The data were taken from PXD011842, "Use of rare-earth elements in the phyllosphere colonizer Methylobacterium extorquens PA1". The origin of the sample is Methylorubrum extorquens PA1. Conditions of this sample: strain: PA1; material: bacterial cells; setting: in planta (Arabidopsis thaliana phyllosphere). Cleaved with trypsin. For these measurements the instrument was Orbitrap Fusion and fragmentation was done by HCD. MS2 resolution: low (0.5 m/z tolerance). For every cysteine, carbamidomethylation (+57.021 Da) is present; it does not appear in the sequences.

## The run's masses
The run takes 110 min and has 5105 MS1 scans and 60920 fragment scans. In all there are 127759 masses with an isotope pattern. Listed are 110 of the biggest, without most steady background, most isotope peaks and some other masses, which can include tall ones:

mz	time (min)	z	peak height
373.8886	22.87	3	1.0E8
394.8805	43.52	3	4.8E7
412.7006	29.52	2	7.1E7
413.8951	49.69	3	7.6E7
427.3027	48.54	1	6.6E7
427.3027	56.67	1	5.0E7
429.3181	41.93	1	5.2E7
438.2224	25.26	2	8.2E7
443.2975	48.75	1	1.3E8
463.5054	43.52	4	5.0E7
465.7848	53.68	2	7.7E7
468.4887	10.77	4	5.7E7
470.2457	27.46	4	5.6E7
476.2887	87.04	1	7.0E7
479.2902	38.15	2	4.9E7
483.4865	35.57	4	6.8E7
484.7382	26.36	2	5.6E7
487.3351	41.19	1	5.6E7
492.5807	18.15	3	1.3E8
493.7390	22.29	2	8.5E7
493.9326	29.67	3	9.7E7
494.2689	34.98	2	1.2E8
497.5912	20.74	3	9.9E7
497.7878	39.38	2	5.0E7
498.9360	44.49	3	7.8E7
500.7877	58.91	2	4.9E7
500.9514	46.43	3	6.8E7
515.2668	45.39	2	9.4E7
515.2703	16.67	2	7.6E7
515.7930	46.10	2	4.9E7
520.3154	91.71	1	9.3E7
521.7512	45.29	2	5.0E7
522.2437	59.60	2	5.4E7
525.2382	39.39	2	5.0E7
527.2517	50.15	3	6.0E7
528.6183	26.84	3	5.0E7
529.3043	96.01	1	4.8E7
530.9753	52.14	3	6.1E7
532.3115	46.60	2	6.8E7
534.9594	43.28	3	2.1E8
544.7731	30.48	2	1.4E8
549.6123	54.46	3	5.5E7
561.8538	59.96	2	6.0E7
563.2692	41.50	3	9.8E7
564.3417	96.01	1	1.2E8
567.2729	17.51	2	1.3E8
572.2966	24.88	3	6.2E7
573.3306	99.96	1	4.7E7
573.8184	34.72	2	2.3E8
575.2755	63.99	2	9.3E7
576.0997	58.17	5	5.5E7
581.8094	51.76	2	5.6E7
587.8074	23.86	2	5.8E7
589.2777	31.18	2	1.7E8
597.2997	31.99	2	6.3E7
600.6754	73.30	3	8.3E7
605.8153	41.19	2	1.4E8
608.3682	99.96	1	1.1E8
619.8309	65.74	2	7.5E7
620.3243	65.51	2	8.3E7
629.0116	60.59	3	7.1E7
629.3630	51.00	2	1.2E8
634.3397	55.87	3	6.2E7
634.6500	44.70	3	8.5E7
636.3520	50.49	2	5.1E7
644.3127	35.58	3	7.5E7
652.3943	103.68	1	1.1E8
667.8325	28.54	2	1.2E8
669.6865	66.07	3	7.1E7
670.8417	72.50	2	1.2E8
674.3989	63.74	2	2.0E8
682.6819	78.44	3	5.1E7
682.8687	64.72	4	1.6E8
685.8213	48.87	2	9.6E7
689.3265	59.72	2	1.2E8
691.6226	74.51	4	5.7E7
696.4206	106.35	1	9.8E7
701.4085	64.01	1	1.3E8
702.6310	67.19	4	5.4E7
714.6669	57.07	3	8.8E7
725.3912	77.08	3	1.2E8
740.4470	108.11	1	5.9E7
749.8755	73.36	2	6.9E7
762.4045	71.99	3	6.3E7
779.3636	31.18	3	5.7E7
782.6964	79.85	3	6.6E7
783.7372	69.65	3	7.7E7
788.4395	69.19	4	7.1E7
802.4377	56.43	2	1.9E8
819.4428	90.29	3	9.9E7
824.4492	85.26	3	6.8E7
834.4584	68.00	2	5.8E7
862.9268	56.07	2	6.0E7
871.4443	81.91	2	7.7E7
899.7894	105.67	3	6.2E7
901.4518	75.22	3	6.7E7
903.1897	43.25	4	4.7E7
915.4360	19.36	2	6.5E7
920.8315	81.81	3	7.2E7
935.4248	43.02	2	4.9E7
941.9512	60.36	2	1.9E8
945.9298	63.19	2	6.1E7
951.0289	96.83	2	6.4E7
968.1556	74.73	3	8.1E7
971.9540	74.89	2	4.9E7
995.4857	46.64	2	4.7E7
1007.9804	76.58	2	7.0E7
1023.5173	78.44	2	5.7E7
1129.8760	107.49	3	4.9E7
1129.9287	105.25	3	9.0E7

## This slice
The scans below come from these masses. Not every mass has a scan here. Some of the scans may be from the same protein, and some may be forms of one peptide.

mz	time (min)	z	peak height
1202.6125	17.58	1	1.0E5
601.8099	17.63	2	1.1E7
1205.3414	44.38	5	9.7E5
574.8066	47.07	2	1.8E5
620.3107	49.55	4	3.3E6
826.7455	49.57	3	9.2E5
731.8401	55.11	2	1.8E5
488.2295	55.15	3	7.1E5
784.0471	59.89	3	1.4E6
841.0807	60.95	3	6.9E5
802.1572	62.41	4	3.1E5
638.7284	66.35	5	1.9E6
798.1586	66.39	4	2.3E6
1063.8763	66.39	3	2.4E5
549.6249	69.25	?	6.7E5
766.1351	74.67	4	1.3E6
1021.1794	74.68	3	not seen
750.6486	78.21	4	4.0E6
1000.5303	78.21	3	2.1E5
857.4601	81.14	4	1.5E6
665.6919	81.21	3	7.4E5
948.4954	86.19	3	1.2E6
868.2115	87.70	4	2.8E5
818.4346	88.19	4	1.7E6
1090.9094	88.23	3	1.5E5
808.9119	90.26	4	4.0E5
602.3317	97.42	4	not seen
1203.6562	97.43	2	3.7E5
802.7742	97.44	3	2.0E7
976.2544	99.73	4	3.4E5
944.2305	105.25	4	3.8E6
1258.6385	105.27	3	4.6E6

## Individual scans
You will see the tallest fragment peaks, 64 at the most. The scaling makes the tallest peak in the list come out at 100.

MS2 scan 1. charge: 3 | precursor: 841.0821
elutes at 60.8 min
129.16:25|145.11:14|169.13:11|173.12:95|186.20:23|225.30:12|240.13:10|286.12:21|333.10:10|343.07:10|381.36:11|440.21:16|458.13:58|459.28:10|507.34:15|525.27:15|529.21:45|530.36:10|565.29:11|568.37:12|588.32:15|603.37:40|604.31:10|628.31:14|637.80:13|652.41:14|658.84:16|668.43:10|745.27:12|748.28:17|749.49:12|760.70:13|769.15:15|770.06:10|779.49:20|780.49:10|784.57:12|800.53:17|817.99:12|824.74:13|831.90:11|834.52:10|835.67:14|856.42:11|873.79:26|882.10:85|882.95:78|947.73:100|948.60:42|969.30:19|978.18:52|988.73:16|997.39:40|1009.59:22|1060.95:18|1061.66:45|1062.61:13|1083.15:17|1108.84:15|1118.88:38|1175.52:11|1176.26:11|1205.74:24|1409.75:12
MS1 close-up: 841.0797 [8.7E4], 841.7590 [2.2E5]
Putative IDs:
- (carb)-EIDGAVMPQQFSNPANPEIHRK (strong, 90%)
From: cysteine synthase (BK022_11395, A0A1S1P688, Methylorubrum extorquens)
Matched peaks: y16 2+ = 947.73; b1 = 173.12; y15 2+ = 882.10; b4 = 458.13; b5 = 529.21; y9 = 1061.66; y17 2+ = 997.39; y20 2+ = 1118.88; y1-H2O = 129.16; b2 = 286.12; y6 = 779.49; y19 2+ = 1060.95; y3 or b4-H2O = 440.21; y10 2+ or y15 3+ = 588.32; a1 = 145.11; b6 = 628.31; y9 M+1 = 1062.61; y12 = 1409.75; b8 = 856.42; y10 or y21 2+ = 1175.52; b5 M+1 = 530.36; y6 M+1 = 780.49; b4 M+1 = 459.28

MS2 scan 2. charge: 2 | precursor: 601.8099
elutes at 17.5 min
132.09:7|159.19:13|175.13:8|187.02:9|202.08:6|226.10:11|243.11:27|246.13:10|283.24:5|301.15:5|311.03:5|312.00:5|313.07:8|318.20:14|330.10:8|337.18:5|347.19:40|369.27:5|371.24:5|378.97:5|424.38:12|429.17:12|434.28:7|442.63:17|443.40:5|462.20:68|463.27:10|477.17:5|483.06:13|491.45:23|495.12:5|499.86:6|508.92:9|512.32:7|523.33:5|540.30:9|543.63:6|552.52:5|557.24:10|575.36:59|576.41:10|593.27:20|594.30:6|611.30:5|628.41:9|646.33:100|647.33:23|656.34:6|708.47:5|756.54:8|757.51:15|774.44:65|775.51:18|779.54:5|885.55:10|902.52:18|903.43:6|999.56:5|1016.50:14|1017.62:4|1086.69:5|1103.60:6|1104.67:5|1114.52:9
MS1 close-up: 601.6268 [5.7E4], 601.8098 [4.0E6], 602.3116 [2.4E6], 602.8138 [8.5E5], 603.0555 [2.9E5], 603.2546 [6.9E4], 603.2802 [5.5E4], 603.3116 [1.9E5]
Putative IDs:
- VSNQQAIDTAR (very strong, 99%)
From: cysteine synthase (BK022_11395, A0A1S1P688, Methylorubrum extorquens)
Matched peaks: y6 = 646.33; y4 = 462.20; y7 = 774.44; y5 = 575.36; y3 = 347.19; y6 M+1 = 647.33; y8 = 902.52; y7 M+1 = 775.51; y9 = 1016.50; a2 = 159.19; b4 = 429.17; y5 M+1 = 576.41; b5 = 557.24; y2 = 246.13; y4 M+1 = 463.27; b2 = 187.02; b5-NH3 = 540.30; b6 or y6-H2O = 628.41; y9 2+ = 508.92; y3-NH3 = 330.10; y1 = 175.13; y10 = 1103.60; y8 M+1 = 903.43; b3 = 301.15; b3-H2O = 283.24; b6-NH3 = 611.30; y10 M+1 = 1104.67; y9-NH3 = 999.56; y9 M+1 = 1017.62

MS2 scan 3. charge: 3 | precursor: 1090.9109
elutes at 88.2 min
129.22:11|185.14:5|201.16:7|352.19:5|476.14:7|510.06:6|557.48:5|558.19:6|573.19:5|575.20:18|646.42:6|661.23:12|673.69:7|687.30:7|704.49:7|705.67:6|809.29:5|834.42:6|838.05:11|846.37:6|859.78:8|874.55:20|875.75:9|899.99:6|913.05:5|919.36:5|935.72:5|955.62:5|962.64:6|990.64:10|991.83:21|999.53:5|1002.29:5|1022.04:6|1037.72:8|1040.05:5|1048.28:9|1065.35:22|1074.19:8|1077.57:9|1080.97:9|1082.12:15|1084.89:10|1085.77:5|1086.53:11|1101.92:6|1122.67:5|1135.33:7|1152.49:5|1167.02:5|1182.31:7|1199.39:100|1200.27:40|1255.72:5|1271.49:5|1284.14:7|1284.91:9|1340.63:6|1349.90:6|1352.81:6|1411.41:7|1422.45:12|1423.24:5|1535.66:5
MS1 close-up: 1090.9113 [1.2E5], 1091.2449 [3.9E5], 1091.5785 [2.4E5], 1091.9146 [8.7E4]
Putative IDs:
- DLAKFEGIPGGISTGGNVAAALELAGRPEFQGK (strong, 90%)
From: cysteine synthase (BK022_11395, A0A1S1P688, Methylorubrum extorquens)
Matched peaks: y25 2+ = 1199.39; b8 = 874.55; b5 = 575.20; y29 2+ = 1422.45; y1-H2O = 129.22; a2 = 201.16; b6 = 704.49; y26 2+ = 1255.72

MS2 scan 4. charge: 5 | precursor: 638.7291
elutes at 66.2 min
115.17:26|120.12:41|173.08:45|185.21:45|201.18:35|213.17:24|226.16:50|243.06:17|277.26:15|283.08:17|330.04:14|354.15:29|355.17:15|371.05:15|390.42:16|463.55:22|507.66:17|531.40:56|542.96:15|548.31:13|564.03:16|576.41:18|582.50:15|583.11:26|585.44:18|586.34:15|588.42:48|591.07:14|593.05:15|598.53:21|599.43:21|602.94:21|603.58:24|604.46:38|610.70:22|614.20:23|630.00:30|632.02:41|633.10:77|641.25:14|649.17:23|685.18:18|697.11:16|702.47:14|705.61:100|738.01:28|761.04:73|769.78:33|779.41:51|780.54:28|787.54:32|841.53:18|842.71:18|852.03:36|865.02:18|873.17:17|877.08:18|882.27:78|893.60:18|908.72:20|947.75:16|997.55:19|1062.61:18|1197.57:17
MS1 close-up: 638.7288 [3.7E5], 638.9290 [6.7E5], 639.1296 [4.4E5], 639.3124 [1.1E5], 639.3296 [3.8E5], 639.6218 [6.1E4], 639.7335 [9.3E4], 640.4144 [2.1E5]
Relative to scan 1, the neutral mass is about 668.38 Da heavier. Recurring here: that scan's y6, y15 2+ and y16 2+. Moved by the same mass: that scan's b1 to 841.53 (b7 here), b5 to 1197.57 (b11 here).
Putative IDs:
- AEELLREIDGAVMPQQFSNPANPEIHRK (very strong, 99%)
From: cysteine synthase (BK022_11395, A0A1S1P688, Methylorubrum extorquens)
Matched peaks: y15 2+ = 882.27; y9 2+ = 531.40; y6 = 779.41; y15 3+ or y10 2+ = 588.42; a2 = 173.08; F immonium = 120.12; y11 2+ or y16 3+ = 632.02; b2 = 201.18; y6 M+1 = 780.54; b12 2+ = 649.17; y7 = 893.60; b7 = 841.53; b11 = 1197.57; y6 2+ = 390.42; y16 2+ = 947.75; b10 2+ = 564.03; y4 2+ = 277.26; b3 = 330.04

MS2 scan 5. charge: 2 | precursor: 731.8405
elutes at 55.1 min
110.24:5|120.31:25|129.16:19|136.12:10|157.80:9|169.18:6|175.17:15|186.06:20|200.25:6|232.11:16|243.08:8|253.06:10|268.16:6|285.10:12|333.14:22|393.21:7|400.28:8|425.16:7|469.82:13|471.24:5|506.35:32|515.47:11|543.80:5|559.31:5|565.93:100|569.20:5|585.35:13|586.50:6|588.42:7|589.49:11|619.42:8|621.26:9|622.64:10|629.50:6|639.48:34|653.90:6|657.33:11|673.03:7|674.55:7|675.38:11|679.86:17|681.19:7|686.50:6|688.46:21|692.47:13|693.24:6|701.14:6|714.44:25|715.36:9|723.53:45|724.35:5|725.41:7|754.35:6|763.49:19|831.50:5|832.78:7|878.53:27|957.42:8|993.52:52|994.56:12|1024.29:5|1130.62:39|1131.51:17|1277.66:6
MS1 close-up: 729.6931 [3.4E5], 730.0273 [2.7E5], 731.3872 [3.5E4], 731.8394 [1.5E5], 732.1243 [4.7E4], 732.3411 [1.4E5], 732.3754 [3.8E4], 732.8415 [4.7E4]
Putative IDs:
- NAFHDDAADLFAR (very strong, 99%)
From: Peptidase S10 (KEC54_26635, A0AAX3WHB3, Methylorubrum extorquens)
Matched peaks: y10 2+ = 565.93; y9 = 993.52; y10 = 1130.62; y11 2+ = 639.48; y4 = 506.35; y8 = 878.53; F immonium = 120.31; b3 = 333.14; b2 = 186.06; y7 = 763.49; y10 M+1 = 1131.51; y1 = 175.17; b5 = 585.35; y6 = 692.47; y9 M+1 = 994.56; y5 = 621.26; b9 = 957.42; y3 = 393.21; y6-H2O = 674.55; b5 M+1 = 586.50; y11 = 1277.66; b2-NH3 = 169.18; b7-NH3 = 754.35; H immonium = 110.24

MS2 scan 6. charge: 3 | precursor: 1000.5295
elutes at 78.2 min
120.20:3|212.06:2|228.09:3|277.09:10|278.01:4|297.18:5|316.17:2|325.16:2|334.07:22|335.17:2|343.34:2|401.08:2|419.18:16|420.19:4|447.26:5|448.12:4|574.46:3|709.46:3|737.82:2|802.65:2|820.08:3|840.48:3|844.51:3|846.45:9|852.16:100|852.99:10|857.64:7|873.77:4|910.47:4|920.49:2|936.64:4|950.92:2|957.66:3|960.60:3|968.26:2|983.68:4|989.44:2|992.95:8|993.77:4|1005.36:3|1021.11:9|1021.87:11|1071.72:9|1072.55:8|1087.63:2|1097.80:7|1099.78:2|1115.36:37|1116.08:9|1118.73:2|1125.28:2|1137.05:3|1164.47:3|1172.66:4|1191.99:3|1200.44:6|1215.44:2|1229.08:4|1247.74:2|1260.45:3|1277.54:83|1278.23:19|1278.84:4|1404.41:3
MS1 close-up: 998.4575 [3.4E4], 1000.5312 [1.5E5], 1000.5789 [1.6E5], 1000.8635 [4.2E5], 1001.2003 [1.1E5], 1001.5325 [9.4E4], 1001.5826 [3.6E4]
Putative IDs:
- FEGIPGGISTGGNVAAALELAGRPEFQGKR (strong, 90%)
From: cysteine synthase (BK022_11395, A0A1S1P688, Methylorubrum extorquens)
Matched peaks: y26 3+ = 852.16; y26 2+ = 1277.54; y22 2+ = 1115.36; b3 = 334.07; a4 = 419.18; b2 = 277.09; y21 2+ = 1071.72; y20 2+ = 1021.11; y19 2+ = 992.95; y16 2+ = 857.64; b4 = 447.26; y7-NH3 = 844.51; b9-H2O = 840.48; b24 2+ = 1118.73; b3-H2O = 316.17

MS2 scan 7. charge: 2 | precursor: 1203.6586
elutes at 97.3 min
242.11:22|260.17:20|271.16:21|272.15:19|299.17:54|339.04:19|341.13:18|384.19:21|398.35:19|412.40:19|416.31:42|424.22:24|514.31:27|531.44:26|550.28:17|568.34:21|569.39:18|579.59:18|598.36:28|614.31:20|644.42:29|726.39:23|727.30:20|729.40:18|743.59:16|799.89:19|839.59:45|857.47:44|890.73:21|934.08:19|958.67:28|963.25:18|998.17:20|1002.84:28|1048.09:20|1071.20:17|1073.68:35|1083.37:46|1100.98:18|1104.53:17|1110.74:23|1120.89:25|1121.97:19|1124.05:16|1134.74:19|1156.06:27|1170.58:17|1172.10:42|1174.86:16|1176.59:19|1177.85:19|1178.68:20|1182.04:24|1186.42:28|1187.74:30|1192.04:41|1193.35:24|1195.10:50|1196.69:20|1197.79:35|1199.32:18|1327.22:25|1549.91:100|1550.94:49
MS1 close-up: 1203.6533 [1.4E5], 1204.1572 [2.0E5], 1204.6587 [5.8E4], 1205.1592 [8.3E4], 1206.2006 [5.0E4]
Putative IDs:
- IQGIGAGFIPDNLHTDILDGVLK (very strong, 99%)
From: cysteine synthase (BK022_11395, A0A1S1P688, Methylorubrum extorquens)
Matched peaks: y14 = 1549.91; b3 = 299.17; p-H2O 2+ = 1195.10; y14 M+1 = 1550.94; y21 2+ = 1083.37; b9-H2O = 839.59; b9 = 857.47; y4 = 416.31; y6 = 644.42; y5-NH3 = 514.31; y5 = 531.44; b8-H2O = 726.39; y10 = 1110.74; b2 = 242.11; a3 = 271.16; a4 = 384.19; y19 2+ = 998.17; y2 = 260.17; b4 = 412.40; y17 2+ = 934.08; y4-H2O = 398.35

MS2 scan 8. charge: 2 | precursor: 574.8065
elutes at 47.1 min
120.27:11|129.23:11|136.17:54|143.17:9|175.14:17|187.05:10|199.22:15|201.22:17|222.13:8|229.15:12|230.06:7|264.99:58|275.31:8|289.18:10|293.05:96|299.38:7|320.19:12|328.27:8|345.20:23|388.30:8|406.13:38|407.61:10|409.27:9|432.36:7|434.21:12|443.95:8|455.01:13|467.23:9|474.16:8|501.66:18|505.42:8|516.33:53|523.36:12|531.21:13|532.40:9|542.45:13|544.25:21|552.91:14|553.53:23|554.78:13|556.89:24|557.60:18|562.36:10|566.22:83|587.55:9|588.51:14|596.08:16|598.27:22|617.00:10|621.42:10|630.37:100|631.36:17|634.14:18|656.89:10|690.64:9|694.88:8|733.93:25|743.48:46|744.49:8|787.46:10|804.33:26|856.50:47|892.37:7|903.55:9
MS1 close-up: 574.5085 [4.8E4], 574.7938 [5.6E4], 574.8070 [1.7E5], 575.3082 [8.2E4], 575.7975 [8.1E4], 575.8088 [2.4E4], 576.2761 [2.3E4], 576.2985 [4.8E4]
Putative IDs:
- YELLNGAVNR (very strong, 99%)
From: Peptidase S10 (KEC54_26635, A0AAX3WHB3, Methylorubrum extorquens)
Matched peaks: y6 = 630.37; b2 = 293.05; p-H2O 2+ = 566.22; a2 = 264.99; y5 = 516.33; y8 = 856.50; y7 = 743.48; b3 = 406.13; y1 = 175.14; y6 M+1 = 631.36; y2 = 289.18; y3 = 388.30; b2-H2O = 275.31

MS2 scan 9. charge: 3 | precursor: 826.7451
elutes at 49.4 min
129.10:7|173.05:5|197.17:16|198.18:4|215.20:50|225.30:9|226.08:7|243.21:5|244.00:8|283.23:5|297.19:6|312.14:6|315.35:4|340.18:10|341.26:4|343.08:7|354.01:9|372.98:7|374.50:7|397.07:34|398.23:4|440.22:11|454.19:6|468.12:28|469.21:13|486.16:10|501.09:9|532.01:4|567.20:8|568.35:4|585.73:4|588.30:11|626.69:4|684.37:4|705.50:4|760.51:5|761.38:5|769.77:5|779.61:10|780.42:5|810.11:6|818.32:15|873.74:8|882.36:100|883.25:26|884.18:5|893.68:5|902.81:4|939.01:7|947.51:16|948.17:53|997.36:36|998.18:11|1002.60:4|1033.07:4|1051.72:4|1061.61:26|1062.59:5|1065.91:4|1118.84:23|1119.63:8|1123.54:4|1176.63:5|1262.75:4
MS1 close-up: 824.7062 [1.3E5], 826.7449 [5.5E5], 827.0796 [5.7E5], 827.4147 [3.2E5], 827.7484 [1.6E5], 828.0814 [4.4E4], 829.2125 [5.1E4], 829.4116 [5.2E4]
Relative to scan 1, this peptide measures about 43.01 Da lighter. The peaks in common include that scan's y6, y9, y15 2+, y17 2+ and y20 2+. Moved by the same mass: that scan's b2 to 243.21, b5 to 486.16.
Putative IDs:
- EIDGAVMPQQFSNPANPEIHRK (very strong, 99%)
From: cysteine synthase (BK022_11395, A0A1S1P688, Methylorubrum extorquens)
Matched peaks: y15 2+ = 882.36; a2 = 215.20; y17 2+ = 997.36; b4-H2O = 397.07; b5-H2O = 468.12; y9 = 1061.61; y20 2+ = 1118.84; y16 2+ or y8-NH3 = 947.51; y10 2+ or y15 3+ = 588.30; y3 = 440.22; b3-H2O = 340.18; b5 = 486.16; y6 = 779.61; b2-H2O = 225.30; b6-H2O = 567.20; y1-H2O = 129.10; y6-H2O = 761.38; b2 = 243.21; y6 M+1 = 780.42; y9 M+1 = 1062.59; y7 = 893.68; b4-H2O M+1 = 398.23; y12 2+ = 705.50; y11 = 1262.75

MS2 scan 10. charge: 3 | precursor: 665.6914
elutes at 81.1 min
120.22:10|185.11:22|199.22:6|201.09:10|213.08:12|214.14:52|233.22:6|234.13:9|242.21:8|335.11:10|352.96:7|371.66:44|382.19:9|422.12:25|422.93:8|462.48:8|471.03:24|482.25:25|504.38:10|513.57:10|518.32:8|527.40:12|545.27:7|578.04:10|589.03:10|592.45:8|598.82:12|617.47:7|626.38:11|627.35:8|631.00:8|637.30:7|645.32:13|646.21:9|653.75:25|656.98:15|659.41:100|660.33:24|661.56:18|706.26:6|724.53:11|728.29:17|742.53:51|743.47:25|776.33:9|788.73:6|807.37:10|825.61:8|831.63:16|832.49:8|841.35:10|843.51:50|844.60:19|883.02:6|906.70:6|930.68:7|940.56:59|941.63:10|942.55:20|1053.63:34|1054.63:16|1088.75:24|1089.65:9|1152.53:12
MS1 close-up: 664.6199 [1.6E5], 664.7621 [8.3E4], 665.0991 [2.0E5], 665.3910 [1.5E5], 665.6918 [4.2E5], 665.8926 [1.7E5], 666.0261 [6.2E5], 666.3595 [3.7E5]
Putative IDs:
- VLVAHGFTDLVTPYFTSK (very strong, 99%)
From: Peptidase S10 (KEC54_26635, A0AAX3WHB3, Methylorubrum extorquens)
Matched peaks: p-H2O 3+ = 659.41; b9 = 940.56; y6 = 742.53; y7 = 843.51; y6 2+ = 371.66; b10 = 1053.63; y4 = 482.25; y6 M+1 = 743.47; b9 2+ = 471.03; y8 = 942.55; y7 M+1 = 844.60; b10 M+1 = 1054.63; y5 = 645.32; b10 2+ = 527.40; b2 = 213.08; b7 = 724.53; F immonium = 120.22; y3 = 335.11; b9 M+1 = 941.63; y2 = 234.13; b10-H2O 2+ = 518.32; y16-H2O 2+ = 883.02

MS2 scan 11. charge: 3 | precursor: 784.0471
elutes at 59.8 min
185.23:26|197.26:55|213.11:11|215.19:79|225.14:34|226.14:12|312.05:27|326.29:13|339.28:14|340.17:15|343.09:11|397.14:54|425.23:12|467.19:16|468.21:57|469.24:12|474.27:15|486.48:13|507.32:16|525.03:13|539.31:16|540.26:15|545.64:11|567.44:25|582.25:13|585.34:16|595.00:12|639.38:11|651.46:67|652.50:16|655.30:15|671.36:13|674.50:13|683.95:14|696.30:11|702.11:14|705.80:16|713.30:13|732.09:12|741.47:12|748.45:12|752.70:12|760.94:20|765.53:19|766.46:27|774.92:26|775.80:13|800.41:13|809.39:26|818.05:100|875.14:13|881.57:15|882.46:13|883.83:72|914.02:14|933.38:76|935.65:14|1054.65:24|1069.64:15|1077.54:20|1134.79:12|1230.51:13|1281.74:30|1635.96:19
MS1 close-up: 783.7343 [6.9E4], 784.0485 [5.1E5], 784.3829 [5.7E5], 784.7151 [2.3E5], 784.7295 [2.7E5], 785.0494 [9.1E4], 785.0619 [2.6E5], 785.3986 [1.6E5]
Against scan 9, the neutral mass is about 128.09 Da lighter. Recurring here: scan 9's b5. Moved by the same mass, divided by the ion's charge: that scan's y3 to 312.05 (y2 here), y6 to 651.46 (y5 here), y7 to 765.53 (y6 here), y11 to 1134.79 (y10 here), y15 2+ to 818.05 (y14 2+ here).
Putative IDs:
- EIDGAVMPQQFSNPANPEIHR (very strong, 99%)
From: cysteine synthase (BK022_11395, A0A1S1P688, Methylorubrum extorquens)
Matched peaks: y14 2+ = 818.05; a2 = 215.19; y8 or y16 2+ = 933.38; y15 2+ = 883.83; y5 = 651.46; b5-H2O = 468.21; b4-H2O = 397.14; b2-H2O = 225.14; y11 = 1281.74; y2 = 312.05; b6-H2O = 567.44; y19 2+ = 1054.65; y6 = 765.53; b6 = 585.34; y12 2+ = 705.80; b10 = 1069.64; b3-H2O = 340.17; y5 2+ = 326.29; b5 = 486.48; y3 = 425.23; b5-H2O M+1 = 469.24; y20 3+ = 741.47; y10 = 1134.79; y6-NH3 = 748.45

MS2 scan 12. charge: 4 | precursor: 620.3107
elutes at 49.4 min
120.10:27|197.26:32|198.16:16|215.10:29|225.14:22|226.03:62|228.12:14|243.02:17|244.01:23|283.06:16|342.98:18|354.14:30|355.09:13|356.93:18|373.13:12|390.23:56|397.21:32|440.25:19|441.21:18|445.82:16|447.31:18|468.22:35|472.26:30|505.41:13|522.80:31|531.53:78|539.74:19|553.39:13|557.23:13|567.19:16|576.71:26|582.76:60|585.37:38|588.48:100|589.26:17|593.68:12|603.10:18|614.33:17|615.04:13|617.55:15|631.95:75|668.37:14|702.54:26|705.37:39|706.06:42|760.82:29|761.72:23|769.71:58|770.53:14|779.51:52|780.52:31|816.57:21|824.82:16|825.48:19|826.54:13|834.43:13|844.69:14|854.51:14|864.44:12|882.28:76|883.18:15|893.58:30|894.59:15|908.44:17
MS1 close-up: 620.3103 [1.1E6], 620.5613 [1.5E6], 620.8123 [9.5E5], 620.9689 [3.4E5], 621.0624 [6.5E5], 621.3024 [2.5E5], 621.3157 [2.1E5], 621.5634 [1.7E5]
The same neutral mass as scan 9, in a different charge state and at about the same time. The peaks in common include scan 9's b2, y3, y6, y7, y12 2+ and y15 2+.
Putative IDs:
- EIDGAVMPQQFSNPANPEIHRK (very strong, 99%)
From: cysteine synthase (BK022_11395, A0A1S1P688, Methylorubrum extorquens)
Matched peaks: y15 3+ or y10 2+ = 588.48; y9 2+ = 531.53; y15 2+ = 882.28; y11 2+ = 631.95; y13 2+ = 769.71; y6 = 779.51; y12 2+ = 705.37; b6 = 585.37; b5-H2O = 468.22; b4-H2O = 397.21; y6 M+1 = 780.52; y7 = 893.58; a2 = 215.10; F immonium = 120.10; b2-H2O = 225.14; y3 = 440.25; b2 = 243.02; y7 M+1 = 894.59; y4 = 553.39

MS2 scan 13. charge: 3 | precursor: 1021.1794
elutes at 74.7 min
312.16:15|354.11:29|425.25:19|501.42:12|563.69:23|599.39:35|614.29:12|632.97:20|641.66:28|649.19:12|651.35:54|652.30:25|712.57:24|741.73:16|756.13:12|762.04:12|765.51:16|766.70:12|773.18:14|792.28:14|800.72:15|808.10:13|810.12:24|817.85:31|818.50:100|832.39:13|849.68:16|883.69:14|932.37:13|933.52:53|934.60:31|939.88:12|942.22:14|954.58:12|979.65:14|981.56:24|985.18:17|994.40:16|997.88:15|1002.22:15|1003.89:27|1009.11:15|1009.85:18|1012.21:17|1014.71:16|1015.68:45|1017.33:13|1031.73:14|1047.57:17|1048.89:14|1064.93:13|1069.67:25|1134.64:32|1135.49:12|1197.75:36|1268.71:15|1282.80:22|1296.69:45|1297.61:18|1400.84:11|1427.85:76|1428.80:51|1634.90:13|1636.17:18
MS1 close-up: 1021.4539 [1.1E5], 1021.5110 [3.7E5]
Relative to scan 4, the neutral mass is about 128.09 Da lighter. Recurring here: scan 4's b11 and b12 2+. Shifted by that mass, divided by the ion's charge: scan 4's y6 to 651.35 (y5 here), y7 to 765.51 (y6 here), y15 2+ to 817.85 (y14 2+ here), y16 2+ to 883.69 (y15 2+ here).
Putative IDs:
- AEELLREIDGAVMPQQFSNPANPEIHR (very strong, 99%)
From: cysteine synthase (BK022_11395, A0A1S1P688, Methylorubrum extorquens)
Matched peaks: b13 = 1427.85; y5 = 651.35; y8 = 933.52; b13 M+1 = 1428.80; b12 = 1296.69; b11 = 1197.75; b11 2+ = 599.39; y10 = 1134.64; y14 2+ = 817.85; y8 M+1 = 934.60; y11 2+ = 641.66; y5 M+1 = 652.30; b9 = 1069.67; b6 = 712.57; y3 = 425.25; b12 M+1 = 1297.61; y9 = 1047.57; y6 = 765.51; y2 = 312.16; y26 3+ = 997.88; a12 = 1268.71; y15 2+ = 883.69; y14 = 1634.90; y10 M+1 = 1135.49; b8 = 954.58; b12 2+ = 649.19

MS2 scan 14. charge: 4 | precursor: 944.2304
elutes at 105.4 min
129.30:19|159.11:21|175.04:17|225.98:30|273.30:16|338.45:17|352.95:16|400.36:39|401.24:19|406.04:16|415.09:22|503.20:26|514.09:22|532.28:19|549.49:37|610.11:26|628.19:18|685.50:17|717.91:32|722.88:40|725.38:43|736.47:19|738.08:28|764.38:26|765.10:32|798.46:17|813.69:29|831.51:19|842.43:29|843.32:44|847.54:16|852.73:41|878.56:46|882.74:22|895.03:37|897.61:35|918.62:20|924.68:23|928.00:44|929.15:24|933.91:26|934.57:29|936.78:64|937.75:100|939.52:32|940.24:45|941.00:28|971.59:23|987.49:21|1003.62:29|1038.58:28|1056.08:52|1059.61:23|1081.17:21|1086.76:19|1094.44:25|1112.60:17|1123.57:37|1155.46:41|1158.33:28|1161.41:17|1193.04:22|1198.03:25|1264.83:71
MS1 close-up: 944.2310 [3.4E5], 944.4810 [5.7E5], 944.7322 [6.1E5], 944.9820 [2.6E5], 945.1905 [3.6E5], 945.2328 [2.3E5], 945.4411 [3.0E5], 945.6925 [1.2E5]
Putative IDs:
- TTAEEIWNDTQGQLDAFVAGVGTGGTVTGVGEVLKPR (strong, 90%)
From: cysteine synthase (BK022_11395, A0A1S1P688, Methylorubrum extorquens)
Matched peaks: y20 2+ = 928.00; y3 = 400.36; y8 = 897.61; y18 2+ = 842.43; b13 2+ = 738.08; y23 2+ = 1094.44; W immonium = 159.11; y20-H2O 2+ = 918.62; b5 = 532.28; b7 = 831.51; y14 2+ or y22-H2O 3+ = 685.50; y1 = 175.04; b10 = 1161.41; y7 = 798.46

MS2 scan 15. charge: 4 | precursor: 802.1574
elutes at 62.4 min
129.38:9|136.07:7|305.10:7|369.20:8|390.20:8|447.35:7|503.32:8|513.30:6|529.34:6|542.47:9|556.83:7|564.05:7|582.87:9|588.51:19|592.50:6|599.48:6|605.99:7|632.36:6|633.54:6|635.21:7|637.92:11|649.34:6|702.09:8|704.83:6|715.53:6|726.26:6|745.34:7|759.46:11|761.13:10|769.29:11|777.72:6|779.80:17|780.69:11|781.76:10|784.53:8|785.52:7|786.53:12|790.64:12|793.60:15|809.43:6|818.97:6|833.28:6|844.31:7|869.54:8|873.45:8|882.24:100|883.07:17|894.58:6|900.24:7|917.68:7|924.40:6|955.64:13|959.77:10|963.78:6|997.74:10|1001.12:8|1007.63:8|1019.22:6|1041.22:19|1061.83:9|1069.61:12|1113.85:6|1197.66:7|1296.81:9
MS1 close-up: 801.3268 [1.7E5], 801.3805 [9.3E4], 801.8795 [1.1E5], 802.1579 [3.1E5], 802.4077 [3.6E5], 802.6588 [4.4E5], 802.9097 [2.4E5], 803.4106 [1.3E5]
Compared with scan 4, this peptide measures about 15.99 Da heavier. Shared peaks include that scan's b10 2+, b11, y6 and y15 2+. Moved by the same mass, divided by the ion's charge: that scan's y16 2+ to 955.64.
Putative IDs:
- AEELLREIDGAVM(ox)PQQFSNPANPEIHRK (strong, 90%)
From: cysteine synthase (BK022_11395, A0A1S1P688, Methylorubrum extorquens)
Matched peaks: y15 2+ = 882.24; y10 2+ or y15 3+ = 588.51; y6 = 779.80; y16 2+ = 955.64; b9 = 1069.61; y6 M+1 = 780.69; y25 3+ = 959.77; y9 = 1061.83; b12 = 1296.81; y1-H2O = 129.38; b10 2+ = 564.05; b11 = 1197.66; b11 2+ = 599.48; b17-H2O 2+ = 963.78

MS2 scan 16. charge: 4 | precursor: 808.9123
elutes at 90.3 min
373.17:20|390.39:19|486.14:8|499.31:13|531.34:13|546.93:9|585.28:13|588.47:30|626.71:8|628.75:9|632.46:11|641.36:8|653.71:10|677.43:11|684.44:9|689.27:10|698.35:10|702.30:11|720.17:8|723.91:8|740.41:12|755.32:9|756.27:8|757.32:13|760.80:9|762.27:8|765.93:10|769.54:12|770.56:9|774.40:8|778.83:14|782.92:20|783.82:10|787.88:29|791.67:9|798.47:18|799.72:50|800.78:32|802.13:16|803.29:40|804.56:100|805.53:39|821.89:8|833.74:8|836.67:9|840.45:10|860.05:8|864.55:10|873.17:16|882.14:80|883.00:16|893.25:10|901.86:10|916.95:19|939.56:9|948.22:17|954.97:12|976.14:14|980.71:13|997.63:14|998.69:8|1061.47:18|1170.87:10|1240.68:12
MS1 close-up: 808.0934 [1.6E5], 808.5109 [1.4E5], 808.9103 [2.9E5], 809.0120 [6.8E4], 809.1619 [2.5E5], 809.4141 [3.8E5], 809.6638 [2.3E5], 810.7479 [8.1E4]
Relative to scan 4, the neutral mass is about 43.01 Da heavier. Recurring here: that scan's y6 2+, y9 2+ and y15 2+. Shifted by that mass, divided by the ion's charge: scan 4's b3 to 373.17, b10 2+ to 585.28, b11 to 1240.68.
Putative IDs:
- (carb)-AEELLREIDGAVMPQQFSNPANPEIHRK (strong, 85%)
From: cysteine synthase (BK022_11395, A0A1S1P688, Methylorubrum extorquens)
Matched peaks: p-H2O 4+ = 804.56; y15 2+ = 882.14; y10 2+ or y15 3+ = 588.47; b3 = 373.17; y6 2+ = 390.39; y9 or y19 2+ = 1061.47; b10 2+ = 585.28; b8 2+ = 499.31; y9 2+ = 531.34; y13 2+ = 769.54; b11 = 1240.68; b21 2+ = 1170.87; b6 = 755.32; b4 = 486.14; y14 2+ = 833.74; y6-NH3 = 762.27

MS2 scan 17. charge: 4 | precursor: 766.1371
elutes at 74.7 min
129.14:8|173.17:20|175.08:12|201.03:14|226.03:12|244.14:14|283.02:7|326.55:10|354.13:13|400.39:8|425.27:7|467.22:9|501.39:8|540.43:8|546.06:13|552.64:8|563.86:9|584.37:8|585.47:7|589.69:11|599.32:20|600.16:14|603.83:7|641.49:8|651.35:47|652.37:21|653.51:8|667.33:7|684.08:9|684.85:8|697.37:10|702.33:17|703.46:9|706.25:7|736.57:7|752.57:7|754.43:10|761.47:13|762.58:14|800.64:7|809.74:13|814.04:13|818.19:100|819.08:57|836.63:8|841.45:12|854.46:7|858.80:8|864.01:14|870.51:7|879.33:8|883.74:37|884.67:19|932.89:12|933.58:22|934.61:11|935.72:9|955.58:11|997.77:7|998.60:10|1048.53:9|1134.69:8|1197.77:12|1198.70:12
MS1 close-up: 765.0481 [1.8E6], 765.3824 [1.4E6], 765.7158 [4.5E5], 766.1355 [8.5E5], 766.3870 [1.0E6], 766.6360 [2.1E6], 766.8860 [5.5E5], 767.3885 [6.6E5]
Same neutral mass as scan 13, at another charge and at about the same time. Shared peaks include that scan's b11 2+, y5, y8, y10, y11 2+, y14 2+ and y15 2+.
Putative IDs:
- AEELLREIDGAVMPQQFSNPANPEIHR (very strong, 99%)
From: cysteine synthase (BK022_11395, A0A1S1P688, Methylorubrum extorquens)
Matched peaks: y14 2+ = 818.19; y5 = 651.35; y15 2+ = 883.74; y8 = 933.58; y5 M+1 = 652.37; a2 = 173.17; b11 2+ = 599.32; b2 = 201.03; b7 = 841.45; y16 2+ = 932.89; y1 = 175.08; y8 M+1 = 934.61; b17-H2O 2+ = 955.58; y15 3+ = 589.69; b10 2+ = 563.86; y8 2+ = 467.22; y7 = 836.63; y11 2+ = 641.49; y10 = 1134.69

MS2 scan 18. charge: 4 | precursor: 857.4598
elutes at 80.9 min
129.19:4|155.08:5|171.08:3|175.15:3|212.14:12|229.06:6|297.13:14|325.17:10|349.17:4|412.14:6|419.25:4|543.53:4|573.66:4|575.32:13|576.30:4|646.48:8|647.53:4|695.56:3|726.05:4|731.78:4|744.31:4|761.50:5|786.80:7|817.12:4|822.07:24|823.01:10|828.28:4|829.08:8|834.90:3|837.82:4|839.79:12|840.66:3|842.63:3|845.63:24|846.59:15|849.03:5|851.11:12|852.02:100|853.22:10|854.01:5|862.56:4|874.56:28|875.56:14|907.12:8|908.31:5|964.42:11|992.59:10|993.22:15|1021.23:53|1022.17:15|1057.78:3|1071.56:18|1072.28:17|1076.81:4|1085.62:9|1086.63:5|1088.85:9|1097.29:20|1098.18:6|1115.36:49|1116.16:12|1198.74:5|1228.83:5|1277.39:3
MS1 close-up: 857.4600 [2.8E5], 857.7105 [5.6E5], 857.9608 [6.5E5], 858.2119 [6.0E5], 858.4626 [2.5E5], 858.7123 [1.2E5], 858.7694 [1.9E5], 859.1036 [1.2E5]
Relative to scan 3, the neutral mass is about 156.10 Da heavier. The peaks in common include scan 3's b5 and b8. Moved by the same mass, divided by the ion's charge: that scan's y25 2+ to 1277.39 (y26 2+ here).
Putative IDs:
- DLAKFEGIPGGISTGGNVAAALELAGRPEFQGKR (very strong, 99%)
From: cysteine synthase (BK022_11395, A0A1S1P688, Methylorubrum extorquens)
Matched peaks: y26 3+ = 852.02; y20 2+ = 1021.23; y22 2+ = 1115.36; b8 = 874.56; y15 2+ = 822.07; y21 2+ = 1071.56; b8 M+1 = 875.56; b5 = 575.32; y18 2+ or b21 2+ = 964.42; y19 2+ = 992.59; b11 = 1085.62; y17 2+ = 907.12; b2 = 229.06; b12 = 1198.74; b11 M+1 = 1086.63; b7 = 761.50; y25 2+ = 1228.83; b11 2+ = 543.53; b5 M+1 = 576.30; y26 2+ = 1277.39; y1 = 175.15

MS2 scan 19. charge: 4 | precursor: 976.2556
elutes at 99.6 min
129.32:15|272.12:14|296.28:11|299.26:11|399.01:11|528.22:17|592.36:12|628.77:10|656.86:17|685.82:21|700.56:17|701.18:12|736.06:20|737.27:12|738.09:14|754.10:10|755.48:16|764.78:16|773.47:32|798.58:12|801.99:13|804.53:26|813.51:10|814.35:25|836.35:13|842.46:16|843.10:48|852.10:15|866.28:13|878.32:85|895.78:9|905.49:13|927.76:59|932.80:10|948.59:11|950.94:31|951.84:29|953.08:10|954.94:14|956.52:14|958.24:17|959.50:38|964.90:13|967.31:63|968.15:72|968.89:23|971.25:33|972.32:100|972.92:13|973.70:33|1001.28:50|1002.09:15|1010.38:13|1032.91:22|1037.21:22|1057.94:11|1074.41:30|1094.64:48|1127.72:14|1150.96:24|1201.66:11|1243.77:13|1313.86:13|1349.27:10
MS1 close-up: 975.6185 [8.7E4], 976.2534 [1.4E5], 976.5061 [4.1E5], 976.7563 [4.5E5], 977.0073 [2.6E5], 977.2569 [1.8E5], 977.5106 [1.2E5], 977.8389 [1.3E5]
Relative to scan 14, this peptide measures about 128.10 Da heavier. The peaks in common include that scan's y7, y18 2+ and y20 2+. Shifted by that mass, divided by the ion's charge: that scan's b7 to 959.50 (b8 here), b13 2+ to 801.99 (b14 2+ here).
Putative IDs:
- KTTAEEIWNDTQGQLDAFVAGVGTGGTVTGVGEVLKPR (very strong, 99%)
From: cysteine synthase (BK022_11395, A0A1S1P688, Methylorubrum extorquens)
Matched peaks: y19 2+ = 878.32; y20 2+ = 927.76; y21 2+ = 1001.28; b8 = 959.50; b7 = 773.47; b19 2+ = 1074.41; y24 2+ = 1150.96; y15 2+ = 736.06; y13 2+ = 656.86; y18 2+ = 842.46; b13 2+ = 738.09; y2 = 272.12; b14 2+ = 801.99; y7 = 798.58

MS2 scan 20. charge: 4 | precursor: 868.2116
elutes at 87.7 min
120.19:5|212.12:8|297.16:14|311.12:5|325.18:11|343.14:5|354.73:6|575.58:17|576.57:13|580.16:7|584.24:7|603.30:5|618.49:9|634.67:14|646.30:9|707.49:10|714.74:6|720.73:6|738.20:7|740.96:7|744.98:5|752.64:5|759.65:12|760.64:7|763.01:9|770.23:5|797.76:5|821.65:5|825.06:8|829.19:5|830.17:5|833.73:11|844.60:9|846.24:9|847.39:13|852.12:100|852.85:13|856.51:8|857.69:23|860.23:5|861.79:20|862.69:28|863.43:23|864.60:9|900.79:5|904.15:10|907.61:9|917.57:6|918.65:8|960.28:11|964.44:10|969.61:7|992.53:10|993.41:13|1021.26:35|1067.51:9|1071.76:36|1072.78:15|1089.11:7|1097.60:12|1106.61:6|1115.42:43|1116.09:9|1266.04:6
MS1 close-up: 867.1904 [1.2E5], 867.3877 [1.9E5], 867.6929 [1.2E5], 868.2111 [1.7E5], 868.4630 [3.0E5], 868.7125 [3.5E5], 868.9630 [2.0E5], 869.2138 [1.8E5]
Putative IDs: unknown

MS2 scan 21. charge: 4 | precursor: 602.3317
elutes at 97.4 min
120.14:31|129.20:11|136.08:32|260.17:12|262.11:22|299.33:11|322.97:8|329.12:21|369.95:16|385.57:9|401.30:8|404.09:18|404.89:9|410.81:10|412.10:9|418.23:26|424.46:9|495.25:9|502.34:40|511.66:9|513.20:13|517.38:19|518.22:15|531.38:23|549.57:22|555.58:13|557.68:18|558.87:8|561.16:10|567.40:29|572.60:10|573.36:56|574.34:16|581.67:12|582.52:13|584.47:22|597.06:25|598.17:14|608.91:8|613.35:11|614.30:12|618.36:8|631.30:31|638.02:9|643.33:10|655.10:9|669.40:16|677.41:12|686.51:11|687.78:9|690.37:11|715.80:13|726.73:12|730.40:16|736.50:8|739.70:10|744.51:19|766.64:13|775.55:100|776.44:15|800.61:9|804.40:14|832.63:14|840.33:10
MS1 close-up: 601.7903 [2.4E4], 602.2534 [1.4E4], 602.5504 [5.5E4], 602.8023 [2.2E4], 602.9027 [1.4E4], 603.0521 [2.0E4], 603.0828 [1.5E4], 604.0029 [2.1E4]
Putative IDs:
- IQGIGAGFIPDNLHTDILDGVLK (very strong, 99%)
From: cysteine synthase (BK022_11395, A0A1S1P688, Methylorubrum extorquens)
Matched peaks: y14 2+ = 775.55; F immonium = 120.14; y5 = 531.38; b8 = 744.51; y12 2+ = 669.40; y2 = 260.17; b3 or b7 2+ = 299.33

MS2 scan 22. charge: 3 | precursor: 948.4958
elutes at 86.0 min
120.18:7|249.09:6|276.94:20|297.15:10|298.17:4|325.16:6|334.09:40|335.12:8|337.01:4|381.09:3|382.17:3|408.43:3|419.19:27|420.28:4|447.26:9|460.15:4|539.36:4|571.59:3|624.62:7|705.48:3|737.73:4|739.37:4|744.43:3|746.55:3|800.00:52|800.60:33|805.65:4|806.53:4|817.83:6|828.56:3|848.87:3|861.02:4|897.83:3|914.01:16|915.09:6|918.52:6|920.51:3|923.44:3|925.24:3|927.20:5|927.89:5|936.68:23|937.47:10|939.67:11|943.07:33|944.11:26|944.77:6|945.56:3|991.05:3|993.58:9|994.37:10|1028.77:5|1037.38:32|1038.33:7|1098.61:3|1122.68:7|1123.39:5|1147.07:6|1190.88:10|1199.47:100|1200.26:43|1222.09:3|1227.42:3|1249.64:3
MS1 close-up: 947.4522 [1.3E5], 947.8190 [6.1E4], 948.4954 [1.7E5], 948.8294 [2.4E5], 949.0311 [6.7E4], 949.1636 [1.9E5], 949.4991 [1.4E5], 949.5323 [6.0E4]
Relative to scan 6, the neutral mass is about 156.10 Da lighter. Recurring here: that scan's b2, b3 and b4. Moved by the same mass, divided by the ion's charge: scan 6's y20 2+ to 943.07 (y19 2+ here), y21 2+ to 993.58 (y20 2+ here), y22 2+ to 1037.38 (y21 2+ here), y26 2+ to 1199.47 (y25 2+ here), y26 3+ to 800.00 (y25 3+ here).
Putative IDs:
- FEGIPGGISTGGNVAAALELAGRPEFQGK (strong, 90%)
From: cysteine synthase (BK022_11395, A0A1S1P688, Methylorubrum extorquens)
Matched peaks: y25 2+ = 1199.47; y25 3+ = 800.00; b3 = 334.09; y19 2+ = 943.07; y21 2+ = 1037.38; a4 = 419.19; b2 = 276.94; b4 = 447.26; y20 2+ = 993.58; y8 = 918.52; a2 = 249.09; b20 2+ = 927.89; y6 = 705.48

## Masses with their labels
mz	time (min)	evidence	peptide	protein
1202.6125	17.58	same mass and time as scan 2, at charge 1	VSNQQAIDTAR	cysteine synthase (A0A1S1P688)
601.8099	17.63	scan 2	VSNQQAIDTAR	cysteine synthase (A0A1S1P688)
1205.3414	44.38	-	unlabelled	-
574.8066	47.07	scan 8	YELLNGAVNR	Peptidase S10 (A0AAX3WHB3)
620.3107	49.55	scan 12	EIDGAVMPQQFSNPANPEIHRK	cysteine synthase (A0A1S1P688)
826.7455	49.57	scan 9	EIDGAVMPQQFSNPANPEIHRK	cysteine synthase (A0A1S1P688)
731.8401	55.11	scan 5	NAFHDDAADLFAR	Peptidase S10 (A0AAX3WHB3)
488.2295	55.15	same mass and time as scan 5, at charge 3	NAFHDDAADLFAR	Peptidase S10 (A0AAX3WHB3)
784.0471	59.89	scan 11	EIDGAVMPQQFSNPANPEIHR	cysteine synthase (A0A1S1P688)
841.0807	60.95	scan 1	(carb)-EIDGAVMPQQFSNPANPEIHRK	cysteine synthase (A0A1S1P688)
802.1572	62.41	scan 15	AEELLREIDGAVM(ox)PQQFSNPANPEIHRK	cysteine synthase (A0A1S1P688)
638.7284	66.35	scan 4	AEELLREIDGAVMPQQFSNPANPEIHRK	cysteine synthase (A0A1S1P688)
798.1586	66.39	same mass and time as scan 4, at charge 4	AEELLREIDGAVMPQQFSNPANPEIHRK	cysteine synthase (A0A1S1P688)
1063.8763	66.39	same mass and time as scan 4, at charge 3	AEELLREIDGAVMPQQFSNPANPEIHRK	cysteine synthase (A0A1S1P688)
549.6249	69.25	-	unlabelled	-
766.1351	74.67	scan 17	AEELLREIDGAVMPQQFSNPANPEIHR	cysteine synthase (A0A1S1P688)
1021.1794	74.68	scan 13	AEELLREIDGAVMPQQFSNPANPEIHR	cysteine synthase (A0A1S1P688)
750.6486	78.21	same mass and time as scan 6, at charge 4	FEGIPGGISTGGNVAAALELAGRPEFQGKR	cysteine synthase (A0A1S1P688)
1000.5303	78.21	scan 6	FEGIPGGISTGGNVAAALELAGRPEFQGKR	cysteine synthase (A0A1S1P688)
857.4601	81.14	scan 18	DLAKFEGIPGGISTGGNVAAALELAGRPEFQGKR	cysteine synthase (A0A1S1P688)
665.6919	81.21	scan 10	VLVAHGFTDLVTPYFTSK	Peptidase S10 (A0AAX3WHB3)
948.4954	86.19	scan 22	FEGIPGGISTGGNVAAALELAGRPEFQGK	cysteine synthase (A0A1S1P688)
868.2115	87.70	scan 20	unlabelled	-
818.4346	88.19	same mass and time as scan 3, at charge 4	DLAKFEGIPGGISTGGNVAAALELAGRPEFQGK	cysteine synthase (A0A1S1P688)
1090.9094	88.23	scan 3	DLAKFEGIPGGISTGGNVAAALELAGRPEFQGK	cysteine synthase (A0A1S1P688)
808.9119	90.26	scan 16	(carb)-AEELLREIDGAVMPQQFSNPANPEIHRK	cysteine synthase (A0A1S1P688)
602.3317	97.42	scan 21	IQGIGAGFIPDNLHTDILDGVLK	cysteine synthase (A0A1S1P688)
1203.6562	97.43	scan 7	IQGIGAGFIPDNLHTDILDGVLK	cysteine synthase (A0A1S1P688)
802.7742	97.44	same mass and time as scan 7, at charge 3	IQGIGAGFIPDNLHTDILDGVLK	cysteine synthase (A0A1S1P688)
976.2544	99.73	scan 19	KTTAEEIWNDTQGQLDAFVAGVGTGGTVTGVGEVLKPR	cysteine synthase (A0A1S1P688)
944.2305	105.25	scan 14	TTAEEIWNDTQGQLDAFVAGVGTGGTVTGVGEVLKPR	cysteine synthase (A0A1S1P688)
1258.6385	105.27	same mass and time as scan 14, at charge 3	TTAEEIWNDTQGQLDAFVAGVGTGGTVTGVGEVLKPR	cysteine synthase (A0A1S1P688)

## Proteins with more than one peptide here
- Scans 1, 2, 3, 4, 6, 7, 9, 11, 12, 13, 14, 15, 16, 17, 18, 19, 21 and 22: 12 peptides of cysteine synthase (BK022_11395, A0A1S1P688, Methylorubrum extorquens). These scans cover residues 146-210 and 237-304 of its 326 residues.
- Scans 5, 8 and 10: 3 peptides of Peptidase S10 (KEC54_26635, A0AAX3WHB3, Methylorubrum extorquens). These scans cover residues 445-454, 483-500 and 534-546 of its 573 residues.